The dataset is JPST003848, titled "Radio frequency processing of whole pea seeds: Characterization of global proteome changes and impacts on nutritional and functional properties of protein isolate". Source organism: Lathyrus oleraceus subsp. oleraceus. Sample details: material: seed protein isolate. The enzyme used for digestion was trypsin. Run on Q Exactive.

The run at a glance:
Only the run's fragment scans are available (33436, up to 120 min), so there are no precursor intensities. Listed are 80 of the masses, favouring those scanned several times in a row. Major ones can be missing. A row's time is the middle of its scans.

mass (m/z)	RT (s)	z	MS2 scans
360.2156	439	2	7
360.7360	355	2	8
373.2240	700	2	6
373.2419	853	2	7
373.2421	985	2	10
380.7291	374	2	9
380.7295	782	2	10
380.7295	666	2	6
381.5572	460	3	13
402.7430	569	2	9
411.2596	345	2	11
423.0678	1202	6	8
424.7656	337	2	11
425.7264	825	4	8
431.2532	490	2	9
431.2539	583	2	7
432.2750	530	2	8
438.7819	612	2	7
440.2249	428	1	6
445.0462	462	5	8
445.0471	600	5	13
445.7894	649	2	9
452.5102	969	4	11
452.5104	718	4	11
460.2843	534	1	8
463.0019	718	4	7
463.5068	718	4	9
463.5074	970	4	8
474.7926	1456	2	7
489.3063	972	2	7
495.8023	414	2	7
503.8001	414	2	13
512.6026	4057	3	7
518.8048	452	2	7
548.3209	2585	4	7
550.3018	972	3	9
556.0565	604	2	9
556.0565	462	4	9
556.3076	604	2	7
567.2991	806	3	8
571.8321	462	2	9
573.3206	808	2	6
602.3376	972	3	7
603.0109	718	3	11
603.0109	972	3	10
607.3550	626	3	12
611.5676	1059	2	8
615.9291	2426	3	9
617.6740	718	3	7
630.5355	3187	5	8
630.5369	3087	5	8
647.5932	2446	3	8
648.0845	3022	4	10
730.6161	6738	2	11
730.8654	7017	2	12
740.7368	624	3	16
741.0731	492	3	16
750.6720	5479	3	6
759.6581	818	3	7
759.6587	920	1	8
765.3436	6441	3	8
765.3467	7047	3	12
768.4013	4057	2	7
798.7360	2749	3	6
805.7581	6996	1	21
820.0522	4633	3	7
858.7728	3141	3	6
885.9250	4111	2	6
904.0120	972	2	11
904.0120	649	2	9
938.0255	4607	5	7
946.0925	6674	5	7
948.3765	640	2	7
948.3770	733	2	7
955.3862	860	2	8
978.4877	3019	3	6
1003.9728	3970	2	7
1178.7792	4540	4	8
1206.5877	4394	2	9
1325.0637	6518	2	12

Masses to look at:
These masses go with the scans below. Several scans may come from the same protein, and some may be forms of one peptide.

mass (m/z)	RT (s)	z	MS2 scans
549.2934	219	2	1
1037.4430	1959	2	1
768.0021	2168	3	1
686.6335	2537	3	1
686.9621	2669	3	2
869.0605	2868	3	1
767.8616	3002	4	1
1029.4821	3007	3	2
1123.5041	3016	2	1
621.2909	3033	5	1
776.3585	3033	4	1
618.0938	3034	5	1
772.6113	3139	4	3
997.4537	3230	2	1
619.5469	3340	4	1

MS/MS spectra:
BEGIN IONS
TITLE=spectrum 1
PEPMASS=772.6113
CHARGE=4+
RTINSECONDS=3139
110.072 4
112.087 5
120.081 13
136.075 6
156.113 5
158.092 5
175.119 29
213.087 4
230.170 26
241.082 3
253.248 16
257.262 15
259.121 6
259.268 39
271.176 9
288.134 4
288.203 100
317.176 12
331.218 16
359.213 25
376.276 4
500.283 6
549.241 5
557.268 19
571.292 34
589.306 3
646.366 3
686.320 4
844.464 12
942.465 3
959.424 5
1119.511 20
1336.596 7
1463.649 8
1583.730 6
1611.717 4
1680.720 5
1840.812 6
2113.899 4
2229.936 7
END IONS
Matched peaks:
112.087 immonium R-NH3
120.081 immonium F
136.075 immonium Y
158.092 y(1)-NH3+
175.119 y(1)+
213.087 PD internal
230.170 tag ion
271.176 y(2)-NH3+
288.134 TW internal
288.203 y(2)+
331.218 a(1)+
359.213 b(1)+
500.283 y(4)+
571.292 b(3)+
686.320 b(4)+
844.464 y(7)+
942.465 y(8)-NH3+
1336.596 b(9)+
1611.717 b(12)+
Putative peptide: [+229.1629]-EPDN[+0.9840]RYDSEAGFTETWDSTRPDLR (medium); else [+229.1629]-EPDNRYDSEAGFTETWDSTRPDLR selected as M+1 (very low)
The 1 Da shift has two readings: isotope or deamidation.
From: Cupin type-1 domain-containing protein (KIW84_032049, A0A9D4XTC5)

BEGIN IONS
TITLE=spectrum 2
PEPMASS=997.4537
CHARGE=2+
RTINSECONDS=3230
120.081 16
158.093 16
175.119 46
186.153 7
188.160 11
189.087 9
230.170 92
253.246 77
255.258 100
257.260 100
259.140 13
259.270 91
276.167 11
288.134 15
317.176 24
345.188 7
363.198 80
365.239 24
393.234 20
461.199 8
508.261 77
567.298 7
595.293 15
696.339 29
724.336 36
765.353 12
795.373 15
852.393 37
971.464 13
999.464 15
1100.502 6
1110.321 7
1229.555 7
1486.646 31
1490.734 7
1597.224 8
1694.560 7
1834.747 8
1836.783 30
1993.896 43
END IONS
Matched peaks:
120.081 immonium F
158.093 y(1)-NH3+
175.119 y(1)+
189.087 ST internal
230.170 tag ion
259.140 y(2)-NH3+
276.167 y(2)+
288.134 TW internal
345.188 y(3)-H2O+
363.198 y(3)+
365.239 a(1)+
393.234 b(1)+
461.199 y(4)-NH3+
508.261 b(2)+
567.298 a(3)+
595.293 b(3)+
696.339 a(4)+
724.336 b(4)+
765.353 y(6)+
795.373 b(5)+
852.393 b(6)+
971.464 a(7)+
999.464 b(7)+
1100.502 b(8)+
1229.555 b(9)+
1486.646 y(13)+
1993.896 prec+
Putative peptide: [+229.1629]-YDSEAGFTETWDSTR (high)
From: Cupin type-1 domain-containing protein (KIW84_032049, A0A9D4XTC5)

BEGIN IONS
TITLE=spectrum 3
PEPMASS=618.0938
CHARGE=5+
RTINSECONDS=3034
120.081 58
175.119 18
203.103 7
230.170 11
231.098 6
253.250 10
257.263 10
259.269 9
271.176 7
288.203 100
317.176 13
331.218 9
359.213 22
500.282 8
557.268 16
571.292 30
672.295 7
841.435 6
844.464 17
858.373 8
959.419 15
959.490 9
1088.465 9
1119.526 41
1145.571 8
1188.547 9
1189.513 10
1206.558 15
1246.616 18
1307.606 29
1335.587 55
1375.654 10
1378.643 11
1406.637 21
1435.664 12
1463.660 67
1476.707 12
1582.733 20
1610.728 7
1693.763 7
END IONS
Matched peaks:
120.081 immonium F
175.119 y(1)+
203.103 TE-CO internal
230.170 tag ion
231.098 TE internal
271.176 y(2)-NH3+
288.203 y(2)+
331.218 a(1)+
359.213 b(1)+
500.282 y(4)+
571.292 b(3)+
841.435 b(5)+
844.464 y(7)+
959.490 y(8)+
1119.526 b(7)+
1145.571 y(9)+
1188.547 b(8)-H2O+
1206.558 b(8)+
1246.616 y(10)+
1375.654 y(11)+
1378.643 a(10)+
1406.637 b(10)+
1435.664 a(11)+
1463.660 b(11)+
1476.707 y(12)+
1582.733 a(12)+
1610.728 b(12)+
1693.763 b(13)-H2O+
Putative peptide: [+229.1629]-EPDNRYDSEAGFTETWDSTRPDLR (high)
From: Cupin type-1 domain-containing protein (KIW84_032049, A0A9D4XTC5)

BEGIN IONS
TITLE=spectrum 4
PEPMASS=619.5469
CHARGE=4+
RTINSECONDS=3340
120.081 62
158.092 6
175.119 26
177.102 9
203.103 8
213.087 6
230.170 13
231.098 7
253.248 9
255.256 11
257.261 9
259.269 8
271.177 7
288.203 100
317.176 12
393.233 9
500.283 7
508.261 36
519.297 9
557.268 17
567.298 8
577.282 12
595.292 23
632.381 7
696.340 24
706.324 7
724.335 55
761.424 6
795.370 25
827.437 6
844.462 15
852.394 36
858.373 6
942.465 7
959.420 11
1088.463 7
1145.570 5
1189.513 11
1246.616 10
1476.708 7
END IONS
Compared with scan 2, the neutral mass is about 481.27 Da heavier. The peaks in common include that scan's b(1)+, b(2)+, b(3)+, b(4)+, b(5)+, b(6)+ and y(1)+. Moved by the same mass: that scan's y(3)+ to 844.462 (y(7)+ here), y(6)+ to 1246.616 (y(10)+ here).
Matched peaks:
120.081 immonium F
158.092 y(1)-NH3+
175.119 y(1)+
203.103 TE-CO internal
213.087 PD internal
230.170 tag ion
231.098 TE internal
271.177 y(2)-NH3+
288.203 y(2)+
393.233 b(1)+
500.283 y(4)+
508.261 b(2)+
567.298 a(3)+
577.282 b(3)-H2O+
595.292 b(3)+
696.340 a(4)+
706.324 b(4)-H2O+
724.335 b(4)+
795.370 b(5)+
827.437 y(7)-NH3+
844.462 y(7)+
852.394 b(6)+
942.465 y(8)-NH3+
1145.570 y(9)+
1246.616 y(10)+
1476.708 y(12)+
Putative peptide: [+229.1629]-YDSEAGFTETWDSTRPDLR (high)
From: Cupin type-1 domain-containing protein (KIW84_032049, A0A9D4XTC5)

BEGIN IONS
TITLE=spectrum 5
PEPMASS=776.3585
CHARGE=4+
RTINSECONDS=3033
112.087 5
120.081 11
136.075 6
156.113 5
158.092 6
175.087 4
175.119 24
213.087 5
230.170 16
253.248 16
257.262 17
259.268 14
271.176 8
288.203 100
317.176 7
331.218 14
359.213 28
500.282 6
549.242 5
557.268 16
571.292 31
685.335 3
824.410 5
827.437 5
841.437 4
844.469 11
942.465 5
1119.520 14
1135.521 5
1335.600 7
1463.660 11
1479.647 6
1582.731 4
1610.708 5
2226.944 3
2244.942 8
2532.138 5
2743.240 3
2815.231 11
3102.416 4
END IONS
Against scan 3, this peptide measures about 15.97 Da heavier. The peaks in common include that scan's b(3)+, b(5)+, b(7)+, b(11)+, y(1)+, y(2)+, y(4)+ and y(7)+.
Matched peaks:
112.087 immonium R-NH3
120.081 immonium F
136.075 immonium Y
158.092 y(1)-NH3+
175.119 y(1)+
213.087 PD internal
230.170 tag ion
271.176 y(2)-NH3+
288.203 y(2)+
331.218 a(1)+
359.213 b(1)+
500.282 y(4)+
549.242 DNRY internal
571.292 b(3)+
685.335 b(4)+
824.410 b(5)-NH3+
827.437 y(7)-NH3+
841.437 b(5)+
844.469 y(7)+
942.465 y(8)-NH3+
1119.520 b(7)+
1335.600 b(9)+
1463.660 b(11)+
2532.138 y(21)+
2815.231 b(22)+
3102.416 prec+
Putative peptide: [+229.1629]-EPDNRYDSEAGFTETW[+15.9949]DSTRPDLR (medium)
From: Cupin type-1 domain-containing protein (KIW84_032049, A0A9D4XTC5), if the peptide is right

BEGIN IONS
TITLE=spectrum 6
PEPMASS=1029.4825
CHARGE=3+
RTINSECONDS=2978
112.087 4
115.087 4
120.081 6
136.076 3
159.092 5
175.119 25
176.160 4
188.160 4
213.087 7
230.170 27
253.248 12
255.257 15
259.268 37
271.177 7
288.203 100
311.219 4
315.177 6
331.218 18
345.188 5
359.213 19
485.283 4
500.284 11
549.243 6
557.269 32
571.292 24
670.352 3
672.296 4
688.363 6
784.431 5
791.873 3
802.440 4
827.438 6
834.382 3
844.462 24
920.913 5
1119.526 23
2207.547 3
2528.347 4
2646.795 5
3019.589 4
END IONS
Same neutral mass as scan 3, in a different charge state. Shared peaks include that scan's b(1)+, b(3)+, b(7)+, y(1)+, y(2)+, y(4)+ and y(7)+.
Matched peaks:
112.087 immonium R-NH3
120.081 immonium F
136.076 immonium Y
159.092 immonium W
175.119 y(1)+
213.087 PD internal
230.170 tag ion
271.177 y(2)-NH3+
288.203 y(2)+
331.218 a(1)+
345.188 STR internal
359.213 b(1)+
500.284 y(4)+
549.243 DNRY internal
571.292 b(3)+
827.438 y(7)-NH3+
844.462 y(7)+
920.913 b(14)++
1119.526 b(7)+
Putative peptide: [+229.1629]-EPDNRYDSEAGFTETWDSTRPDLR (fairly high)
From: Cupin type-1 domain-containing protein (KIW84_032049, A0A9D4XTC5)

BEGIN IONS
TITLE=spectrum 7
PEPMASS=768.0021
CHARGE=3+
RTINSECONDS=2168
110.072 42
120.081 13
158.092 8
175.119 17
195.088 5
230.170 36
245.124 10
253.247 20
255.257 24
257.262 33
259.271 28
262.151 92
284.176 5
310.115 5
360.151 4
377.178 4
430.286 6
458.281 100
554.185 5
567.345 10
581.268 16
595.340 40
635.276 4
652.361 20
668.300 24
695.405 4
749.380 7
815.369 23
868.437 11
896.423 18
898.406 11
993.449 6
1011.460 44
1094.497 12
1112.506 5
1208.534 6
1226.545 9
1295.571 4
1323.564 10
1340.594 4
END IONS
Matched peaks:
110.072 immonium H
120.081 immonium F
158.092 y(1)-NH3+
175.119 y(1)+
195.088 HG internal
230.170 tag ion
245.124 y(2)-NH3+
262.151 y(2)+
310.115 HGD internal
360.151 y(3)-NH3+
377.178 y(3)+
430.286 a(1)+
458.281 b(1)+
567.345 a(2)+
581.268 y(5)+
595.340 b(2)+
652.361 b(3)+
668.300 y(6)+
749.380 b(4)-H2O+
815.369 y(7)+
868.437 a(5)+
896.423 b(5)+
898.406 y(8)-CH4SO+
993.449 b(6)-H2O+
1011.460 b(6)+
1094.497 b(7)-H2O+
1112.506 b(7)+
1208.534 b(8)-H2O+
1226.545 b(8)+
1323.564 b(9)-NH3+
1340.594 b(9)+
Putative peptide: [+229.1629]-K[+100.0160]HGDEDTNNM[+15.9949]FSGFDSR (fairly high)
From: Cupin type-1 domain-containing protein (KIW84_032049, A0A9D4XTC5)

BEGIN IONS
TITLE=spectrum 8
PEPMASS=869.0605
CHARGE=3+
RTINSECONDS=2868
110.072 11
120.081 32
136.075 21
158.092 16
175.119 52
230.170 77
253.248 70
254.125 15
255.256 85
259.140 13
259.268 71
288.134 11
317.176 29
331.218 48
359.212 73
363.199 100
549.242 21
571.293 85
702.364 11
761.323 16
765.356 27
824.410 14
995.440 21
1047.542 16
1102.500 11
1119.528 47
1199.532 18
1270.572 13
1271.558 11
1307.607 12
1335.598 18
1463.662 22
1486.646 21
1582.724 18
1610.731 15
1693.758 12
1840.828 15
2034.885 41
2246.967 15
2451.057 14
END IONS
Compared with scan 6, the neutral mass is about 481.27 Da lighter. The peaks in common include scan 6's b(1)+, b(3)+, b(7)+ and y(1)+. Shifted by that mass: scan 6's y(7)+ to 363.199 (y(3)+ here).
Matched peaks:
120.081 immonium F
136.075 immonium Y
158.092 y(1)-NH3+
175.119 y(1)+
230.170 tag ion
259.140 y(2)-NH3+
288.134 TW internal
331.218 a(1)+
359.212 b(1)+
363.199 y(3)+
549.242 DNRY internal
571.293 b(3)+
761.323 PDNRYD internal
765.356 y(6)+
824.410 b(5)-NH3+
995.440 y(8)+
1102.500 b(7)-NH3+
1119.528 b(7)+
1199.532 y(10)+
1270.572 y(11)+
1307.607 a(9)+
1335.598 b(9)+
1463.662 b(11)+
1486.646 y(13)+
1610.731 b(12)+
1693.758 b(13)-H2O+
1840.828 b(14)+
2034.885 y(17)+
2246.967 y(19)+
Putative peptide: [+229.1629]-EPDNRYDSEAGFTETWDSTR (high)
From: Cupin type-1 domain-containing protein (KIW84_032049, A0A9D4XTC5)

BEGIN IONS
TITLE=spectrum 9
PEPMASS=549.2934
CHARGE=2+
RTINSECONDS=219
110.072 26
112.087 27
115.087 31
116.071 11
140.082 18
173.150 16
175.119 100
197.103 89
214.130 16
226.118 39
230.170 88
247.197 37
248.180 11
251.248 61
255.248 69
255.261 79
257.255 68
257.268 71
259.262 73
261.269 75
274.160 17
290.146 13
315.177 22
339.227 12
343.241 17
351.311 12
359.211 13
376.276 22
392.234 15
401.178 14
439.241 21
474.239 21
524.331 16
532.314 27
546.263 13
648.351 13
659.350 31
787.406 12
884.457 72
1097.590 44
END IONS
Matched peaks:
112.087 immonium R-NH3
175.119 y(1)+
197.103 b(2)-NH3+
214.130 b(2)+
290.146 y(2)+
401.178 y(3)-NH3+
439.241 b(4)+
546.263 y(4)+
659.350 y(5)+
787.406 y(6)+
884.457 y(7)+
Putative peptide: GRPQLQQDR (high)
From: Cupin type-1 domain-containing protein (KIW84_032049, A0A9D4XTC5)

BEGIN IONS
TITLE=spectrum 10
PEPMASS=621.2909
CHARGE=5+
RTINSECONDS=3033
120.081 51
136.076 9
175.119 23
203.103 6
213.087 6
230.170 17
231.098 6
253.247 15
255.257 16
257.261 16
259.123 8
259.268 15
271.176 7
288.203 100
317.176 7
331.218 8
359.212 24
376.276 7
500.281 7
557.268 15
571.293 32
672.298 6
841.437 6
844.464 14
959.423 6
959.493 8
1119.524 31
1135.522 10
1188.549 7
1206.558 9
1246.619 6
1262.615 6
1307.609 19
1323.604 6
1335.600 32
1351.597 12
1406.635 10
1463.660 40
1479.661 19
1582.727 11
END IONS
Compared with scan 3, the neutral mass is about 15.99 Da heavier. The peaks in common include that scan's b(8)+, b(10)+, b(11)+, y(1)+, y(2)+, y(4)+, y(7)+ and y(8)+. Moved by the same mass: that scan's y(10)+ to 1262.615.
Matched peaks:
120.081 immonium F
136.076 immonium Y
175.119 y(1)+
203.103 TE-CO internal
213.087 PD internal
230.170 tag ion
231.098 TE internal
271.176 y(2)-NH3+
288.203 y(2)+
331.218 a(1)+
359.212 b(1)+
500.281 y(4)+
571.293 b(3)+
841.437 b(5)+
844.464 y(7)+
959.493 y(8)+
1119.524 b(7)+
1188.549 b(8)-H2O+
1206.558 b(8)+
1262.615 y(10)+
1307.609 a(9)+
1335.600 b(9)+
1406.635 b(10)+
1463.660 b(11)+
Putative peptide: [+229.1629]-EPDNRYDSEAGFTETW[+15.9949]DSTRPDLR (medium)
From: Cupin type-1 domain-containing protein (KIW84_032049, A0A9D4XTC5), if the peptide is right

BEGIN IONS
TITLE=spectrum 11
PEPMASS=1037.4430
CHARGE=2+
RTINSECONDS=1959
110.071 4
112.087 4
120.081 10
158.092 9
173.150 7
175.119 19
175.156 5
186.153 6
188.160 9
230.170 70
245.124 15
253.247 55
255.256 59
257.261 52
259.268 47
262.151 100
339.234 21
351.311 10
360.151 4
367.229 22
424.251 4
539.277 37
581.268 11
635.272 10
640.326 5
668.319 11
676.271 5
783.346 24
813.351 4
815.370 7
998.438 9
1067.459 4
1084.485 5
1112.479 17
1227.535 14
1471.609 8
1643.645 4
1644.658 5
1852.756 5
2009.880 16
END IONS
Relative to scan 7, the neutral mass is about 228.11 Da lighter. Shared peaks include scan 7's y(1)+, y(2)+, y(5)+ and y(7)+. Moved by the same mass: that scan's b(2)+ to 367.229 (b(1)+ here), b(3)+ to 424.251 (b(2)+ here), b(5)+ to 668.319 (b(4)+ here), b(6)+ to 783.346 (b(5)+ here), b(8)+ to 998.438 (b(7)+ here).
Matched peaks:
110.071 immonium H
112.087 immonium R-NH3
120.081 immonium F
158.092 y(1)-NH3+
175.119 y(1)+
230.170 tag ion
245.124 y(2)-NH3+
262.151 y(2)+
339.234 a(1)+
360.151 y(3)-NH3+
367.229 b(1)+
424.251 b(2)+
539.277 b(3)+
581.268 y(5)+
640.326 a(4)+
668.319 b(4)+
783.346 b(5)+
815.370 y(7)+
998.438 b(7)+
1084.485 a(8)+
1112.479 b(8)+
1227.535 y(11)-CH4SO+
1471.609 y(13)-CH4SO+
Putative peptide: [+229.1629]-HGDEDTNNM[+15.9949]FSGFDSR (high)
From: Cupin type-1 domain-containing protein (KIW84_032049, A0A9D4XTC5)

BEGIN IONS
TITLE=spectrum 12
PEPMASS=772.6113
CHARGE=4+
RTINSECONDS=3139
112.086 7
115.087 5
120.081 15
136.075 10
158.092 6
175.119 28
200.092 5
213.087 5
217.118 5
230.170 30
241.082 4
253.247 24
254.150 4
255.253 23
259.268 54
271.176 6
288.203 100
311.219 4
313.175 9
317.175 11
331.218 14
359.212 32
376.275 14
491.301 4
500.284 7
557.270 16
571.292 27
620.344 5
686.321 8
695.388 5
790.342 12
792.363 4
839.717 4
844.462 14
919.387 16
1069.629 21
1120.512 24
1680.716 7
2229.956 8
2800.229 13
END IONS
Against scan 3, the neutral mass is about 0.98 Da heavier. Shared peaks include scan 3's b(1)+, b(3)+, y(1)+, y(2)+, y(4)+ and y(7)+. Moved by the same mass: scan 3's b(7)+ to 1120.512.
Matched peaks:
112.086 immonium R-NH3
120.081 immonium F
136.075 immonium Y
158.092 y(1)-NH3+
175.119 y(1)+
213.087 PD internal
230.170 tag ion
271.176 y(2)-NH3+
288.203 y(2)+
331.218 a(1)+
359.212 b(1)+
500.284 y(4)+
571.292 b(3)+
686.321 b(4)+
839.717 y(21)+++
844.462 y(7)+
1120.512 b(7)+
2800.229 b(22)+
Putative peptide: [+229.1629]-EPDN[+0.9840]RYDSEAGFTETWDSTRPDLR (fairly high)
From: Cupin type-1 domain-containing protein (KIW84_032049, A0A9D4XTC5)

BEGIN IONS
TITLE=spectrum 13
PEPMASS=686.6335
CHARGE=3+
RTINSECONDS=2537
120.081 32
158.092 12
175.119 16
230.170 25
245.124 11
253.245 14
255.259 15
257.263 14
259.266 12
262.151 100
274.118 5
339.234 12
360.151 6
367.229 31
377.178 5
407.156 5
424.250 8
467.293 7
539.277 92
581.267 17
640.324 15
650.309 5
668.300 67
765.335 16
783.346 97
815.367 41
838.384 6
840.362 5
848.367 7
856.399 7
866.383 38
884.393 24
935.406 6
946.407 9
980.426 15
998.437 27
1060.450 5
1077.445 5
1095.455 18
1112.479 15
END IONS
Relative to scan 11, this peptide measures about 15.99 Da lighter. Recurring here: that scan's b(3)+, b(5)+, b(7)+, b(8)+, y(1)+, y(2)+, y(5)+ and y(7)+.
Matched peaks:
120.081 immonium F
158.092 y(1)-NH3+
175.119 y(1)+
230.170 tag ion
245.124 y(2)-NH3+
262.151 y(2)+
339.234 a(1)+
360.151 y(3)-NH3+
367.229 b(1)+
377.178 y(3)+
407.156 SGFD internal
424.250 b(2)+
539.277 b(3)+
581.267 y(5)+
650.309 b(4)-H2O+
668.300 y(6)+
765.335 b(5)-H2O+
783.346 b(5)+
815.367 y(7)+
856.399 a(6)+
866.383 b(6)-H2O+
884.393 b(6)+
946.407 y(8)+
980.426 b(7)-H2O+
998.437 b(7)+
1060.450 y(9)+
1095.455 b(8)-NH3+
1112.479 b(8)+
Putative peptide: [+229.1629]-HGDEDTNNMFSGFDSR (high)
From: Cupin type-1 domain-containing protein (KIW84_032049, A0A9D4XTC5)

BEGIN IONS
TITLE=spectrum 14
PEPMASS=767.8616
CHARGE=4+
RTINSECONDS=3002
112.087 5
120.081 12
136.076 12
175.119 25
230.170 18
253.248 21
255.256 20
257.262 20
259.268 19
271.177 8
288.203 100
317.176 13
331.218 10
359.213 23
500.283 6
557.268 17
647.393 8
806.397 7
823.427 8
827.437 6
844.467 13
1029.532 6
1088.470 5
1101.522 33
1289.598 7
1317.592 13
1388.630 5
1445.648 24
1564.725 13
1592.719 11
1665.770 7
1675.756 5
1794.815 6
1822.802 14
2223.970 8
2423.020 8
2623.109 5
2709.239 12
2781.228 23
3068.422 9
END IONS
Against scan 6, this peptide measures about 18.01 Da lighter. Shared peaks include that scan's b(1)+, y(1)+, y(2)+, y(4)+ and y(7)+. Moved by the same mass: scan 6's b(7)+ to 1101.522.
Matched peaks:
112.087 immonium R-NH3
120.081 immonium F
136.076 immonium Y
175.119 y(1)+
230.170 tag ion
271.177 y(2)-NH3+
288.203 y(2)+
331.218 a(1)+
359.213 b(1)+
500.283 y(4)+
806.397 b(5)-NH3+
823.427 b(5)+
827.437 y(7)-NH3+
844.467 y(7)+
1101.522 b(7)+
1289.598 a(9)+
1317.592 b(9)+
1388.630 b(10)+
1445.648 b(11)+
1564.725 a(12)+
1592.719 b(12)+
1675.756 b(13)-H2O+
1794.815 a(14)+
1822.802 b(14)+
2781.228 b(22)+
3068.422 prec+
Putative peptide: [+229.1629]-EPD[-18.0106]NRYDSEAGFTETWDSTRPDLR (medium); else [+229.1629]-EPDNRYD[-18.0106]SEAGFTETWDSTRPDLR (very low)
The site of the modification is ambiguous.
From: Cupin type-1 domain-containing protein (KIW84_032049, A0A9D4XTC5), if the peptide is right

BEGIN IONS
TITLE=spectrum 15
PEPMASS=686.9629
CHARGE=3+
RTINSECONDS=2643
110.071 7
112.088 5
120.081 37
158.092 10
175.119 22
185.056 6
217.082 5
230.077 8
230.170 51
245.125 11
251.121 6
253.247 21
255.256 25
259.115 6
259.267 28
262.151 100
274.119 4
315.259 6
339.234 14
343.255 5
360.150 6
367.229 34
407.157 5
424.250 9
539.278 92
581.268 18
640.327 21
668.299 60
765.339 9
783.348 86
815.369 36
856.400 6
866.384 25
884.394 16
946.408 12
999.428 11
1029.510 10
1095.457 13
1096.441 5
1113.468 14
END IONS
Compared with scan 13, the neutral mass is about 0.99 Da heavier. Recurring here: that scan's b(5)+, b(6)+, y(1)+, y(2)+, y(5)+, y(6)+, y(7)+ and y(8)+. Moved by the same mass: that scan's b(7)+ to 999.428, b(8)+ to 1113.468.
Matched peaks:
110.071 immonium H
112.088 immonium R-NH3
120.081 immonium F
158.092 y(1)-NH3+
175.119 y(1)+
217.082 DT internal
230.077 N[+0.9840]N internal
230.170 tag ion
245.125 y(2)-NH3+
262.151 y(2)+
339.234 a(1)+
360.150 y(3)-NH3+
367.229 b(1)+
407.157 SGFD internal
424.250 b(2)+
539.278 b(3)+
581.268 y(5)+
668.299 y(6)+
765.339 b(5)-H2O+
783.348 b(5)+
815.369 y(7)+
856.400 a(6)+
866.384 b(6)-H2O+
884.394 b(6)+
946.408 y(8)+
999.428 b(7)+
1095.457 b(8)-H2O+
1096.441 b(8)-NH3+
1113.468 b(8)+
Putative peptide: [+229.1629]-HGDEDTN[+0.9840]NMFSGFDSR (medium); else [+229.1629]-HGDEDTNN[+0.9840]MFSGFDSR (very low)
The site of the modification is ambiguous.
From: Cupin type-1 domain-containing protein (KIW84_032049, A0A9D4XTC5)

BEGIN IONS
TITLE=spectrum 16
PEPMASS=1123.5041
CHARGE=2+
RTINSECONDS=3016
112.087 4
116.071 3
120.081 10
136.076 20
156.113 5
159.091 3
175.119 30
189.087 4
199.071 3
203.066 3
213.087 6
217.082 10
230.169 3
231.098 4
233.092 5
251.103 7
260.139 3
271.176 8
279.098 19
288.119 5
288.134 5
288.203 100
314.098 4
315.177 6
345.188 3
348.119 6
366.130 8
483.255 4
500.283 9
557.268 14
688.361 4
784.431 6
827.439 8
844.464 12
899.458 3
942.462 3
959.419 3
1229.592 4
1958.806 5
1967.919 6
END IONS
Compared with scan 4, this peptide measures about 229.16 Da lighter. Shared peaks include that scan's y(1)+, y(2)+, y(4)+ and y(7)+. Shifted by that mass: that scan's b(2)+ to 279.098, b(3)+ to 366.130.
Matched peaks:
112.087 immonium R-NH3
120.081 immonium F
136.076 immonium Y
159.091 immonium W
175.119 y(1)+
189.087 ST internal
199.071 SE-H2O internal
203.066 DS internal
213.087 PD internal
217.082 SE internal
231.098 TE internal
251.103 a(2)+
260.139 TW-CO internal
271.176 y(2)-NH3+
279.098 b(2)+
288.119 SEA internal
288.134 TW internal
288.203 y(2)+
345.188 STR internal
348.119 b(3)-H2O+
366.130 b(3)+
483.255 y(4)-NH3+
500.283 y(4)+
827.439 y(7)-NH3+
844.464 y(7)+
942.462 y(8)-NH3+
1229.592 y(10)-NH3+
1958.806 b(17)+
1967.919 y(17)+
Putative peptide: YDSEAGFTETWDSTRPDLR (fairly high)
From: Cupin type-1 domain-containing protein (KIW84_032049, A0A9D4XTC5)

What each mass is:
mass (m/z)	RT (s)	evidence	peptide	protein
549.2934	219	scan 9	GRPQLQQDR	Cupin type-1 domain-containing protein (A0A9D4XTC5)
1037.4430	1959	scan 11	[+229.1629]-HGDEDTNNM[+15.9949]FSGFDSR	Cupin type-1 domain-containing protein (A0A9D4XTC5)
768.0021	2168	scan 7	[+229.1629]-K[+100.0160]HGDEDTNNM[+15.9949]FSGFDSR	Cupin type-1 domain-containing protein (A0A9D4XTC5)
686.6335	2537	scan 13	[+229.1629]-HGDEDTNNMFSGFDSR	Cupin type-1 domain-containing protein (A0A9D4XTC5)
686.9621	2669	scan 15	[+229.1629]-HGDEDTN[+0.9840]NMFSGFDSR (site uncertain)	Cupin type-1 domain-containing protein (A0A9D4XTC5)
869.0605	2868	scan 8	[+229.1629]-EPDNRYDSEAGFTETWDSTR	Cupin type-1 domain-containing protein (A0A9D4XTC5)
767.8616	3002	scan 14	[+229.1629]-EPD[-18.0106]NRYDSEAGFTETWDSTRPDLR (uncertain)	Cupin type-1 domain-containing protein (A0A9D4XTC5), if the peptide is right
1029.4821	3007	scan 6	[+229.1629]-EPDNRYDSEAGFTETWDSTRPDLR	Cupin type-1 domain-containing protein (A0A9D4XTC5)
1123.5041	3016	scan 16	YDSEAGFTETWDSTRPDLR	Cupin type-1 domain-containing protein (A0A9D4XTC5)
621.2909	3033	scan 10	[+229.1629]-EPDNRYDSEAGFTETW[+15.9949]DSTRPDLR (uncertain)	Cupin type-1 domain-containing protein (A0A9D4XTC5), if the peptide is right
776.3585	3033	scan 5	[+229.1629]-EPDNRYDSEAGFTETW[+15.9949]DSTRPDLR (uncertain)	Cupin type-1 domain-containing protein (A0A9D4XTC5), if the peptide is right
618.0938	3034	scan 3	[+229.1629]-EPDNRYDSEAGFTETWDSTRPDLR	Cupin type-1 domain-containing protein (A0A9D4XTC5)
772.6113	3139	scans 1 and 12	[+229.1629]-EPDN[+0.9840]RYDSEAGFTETWDSTRPDLR	Cupin type-1 domain-containing protein (A0A9D4XTC5)
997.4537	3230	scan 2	[+229.1629]-YDSEAGFTETWDSTR	Cupin type-1 domain-containing protein (A0A9D4XTC5)
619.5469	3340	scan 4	[+229.1629]-YDSEAGFTETWDSTRPDLR	Cupin type-1 domain-containing protein (A0A9D4XTC5)

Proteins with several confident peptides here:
- Scans 1, 2, 3, 4, 6, 7, 8, 9, 11, 12, 13, 15 and 16: 7 peptides of Cupin type-1 domain-containing protein (KIW84_032049, A0A9D4XTC5). These scans cover residues 46-69, 126-134 and 205-221 of its 566 residues. Scans 5, 10 and 14 may belong here too.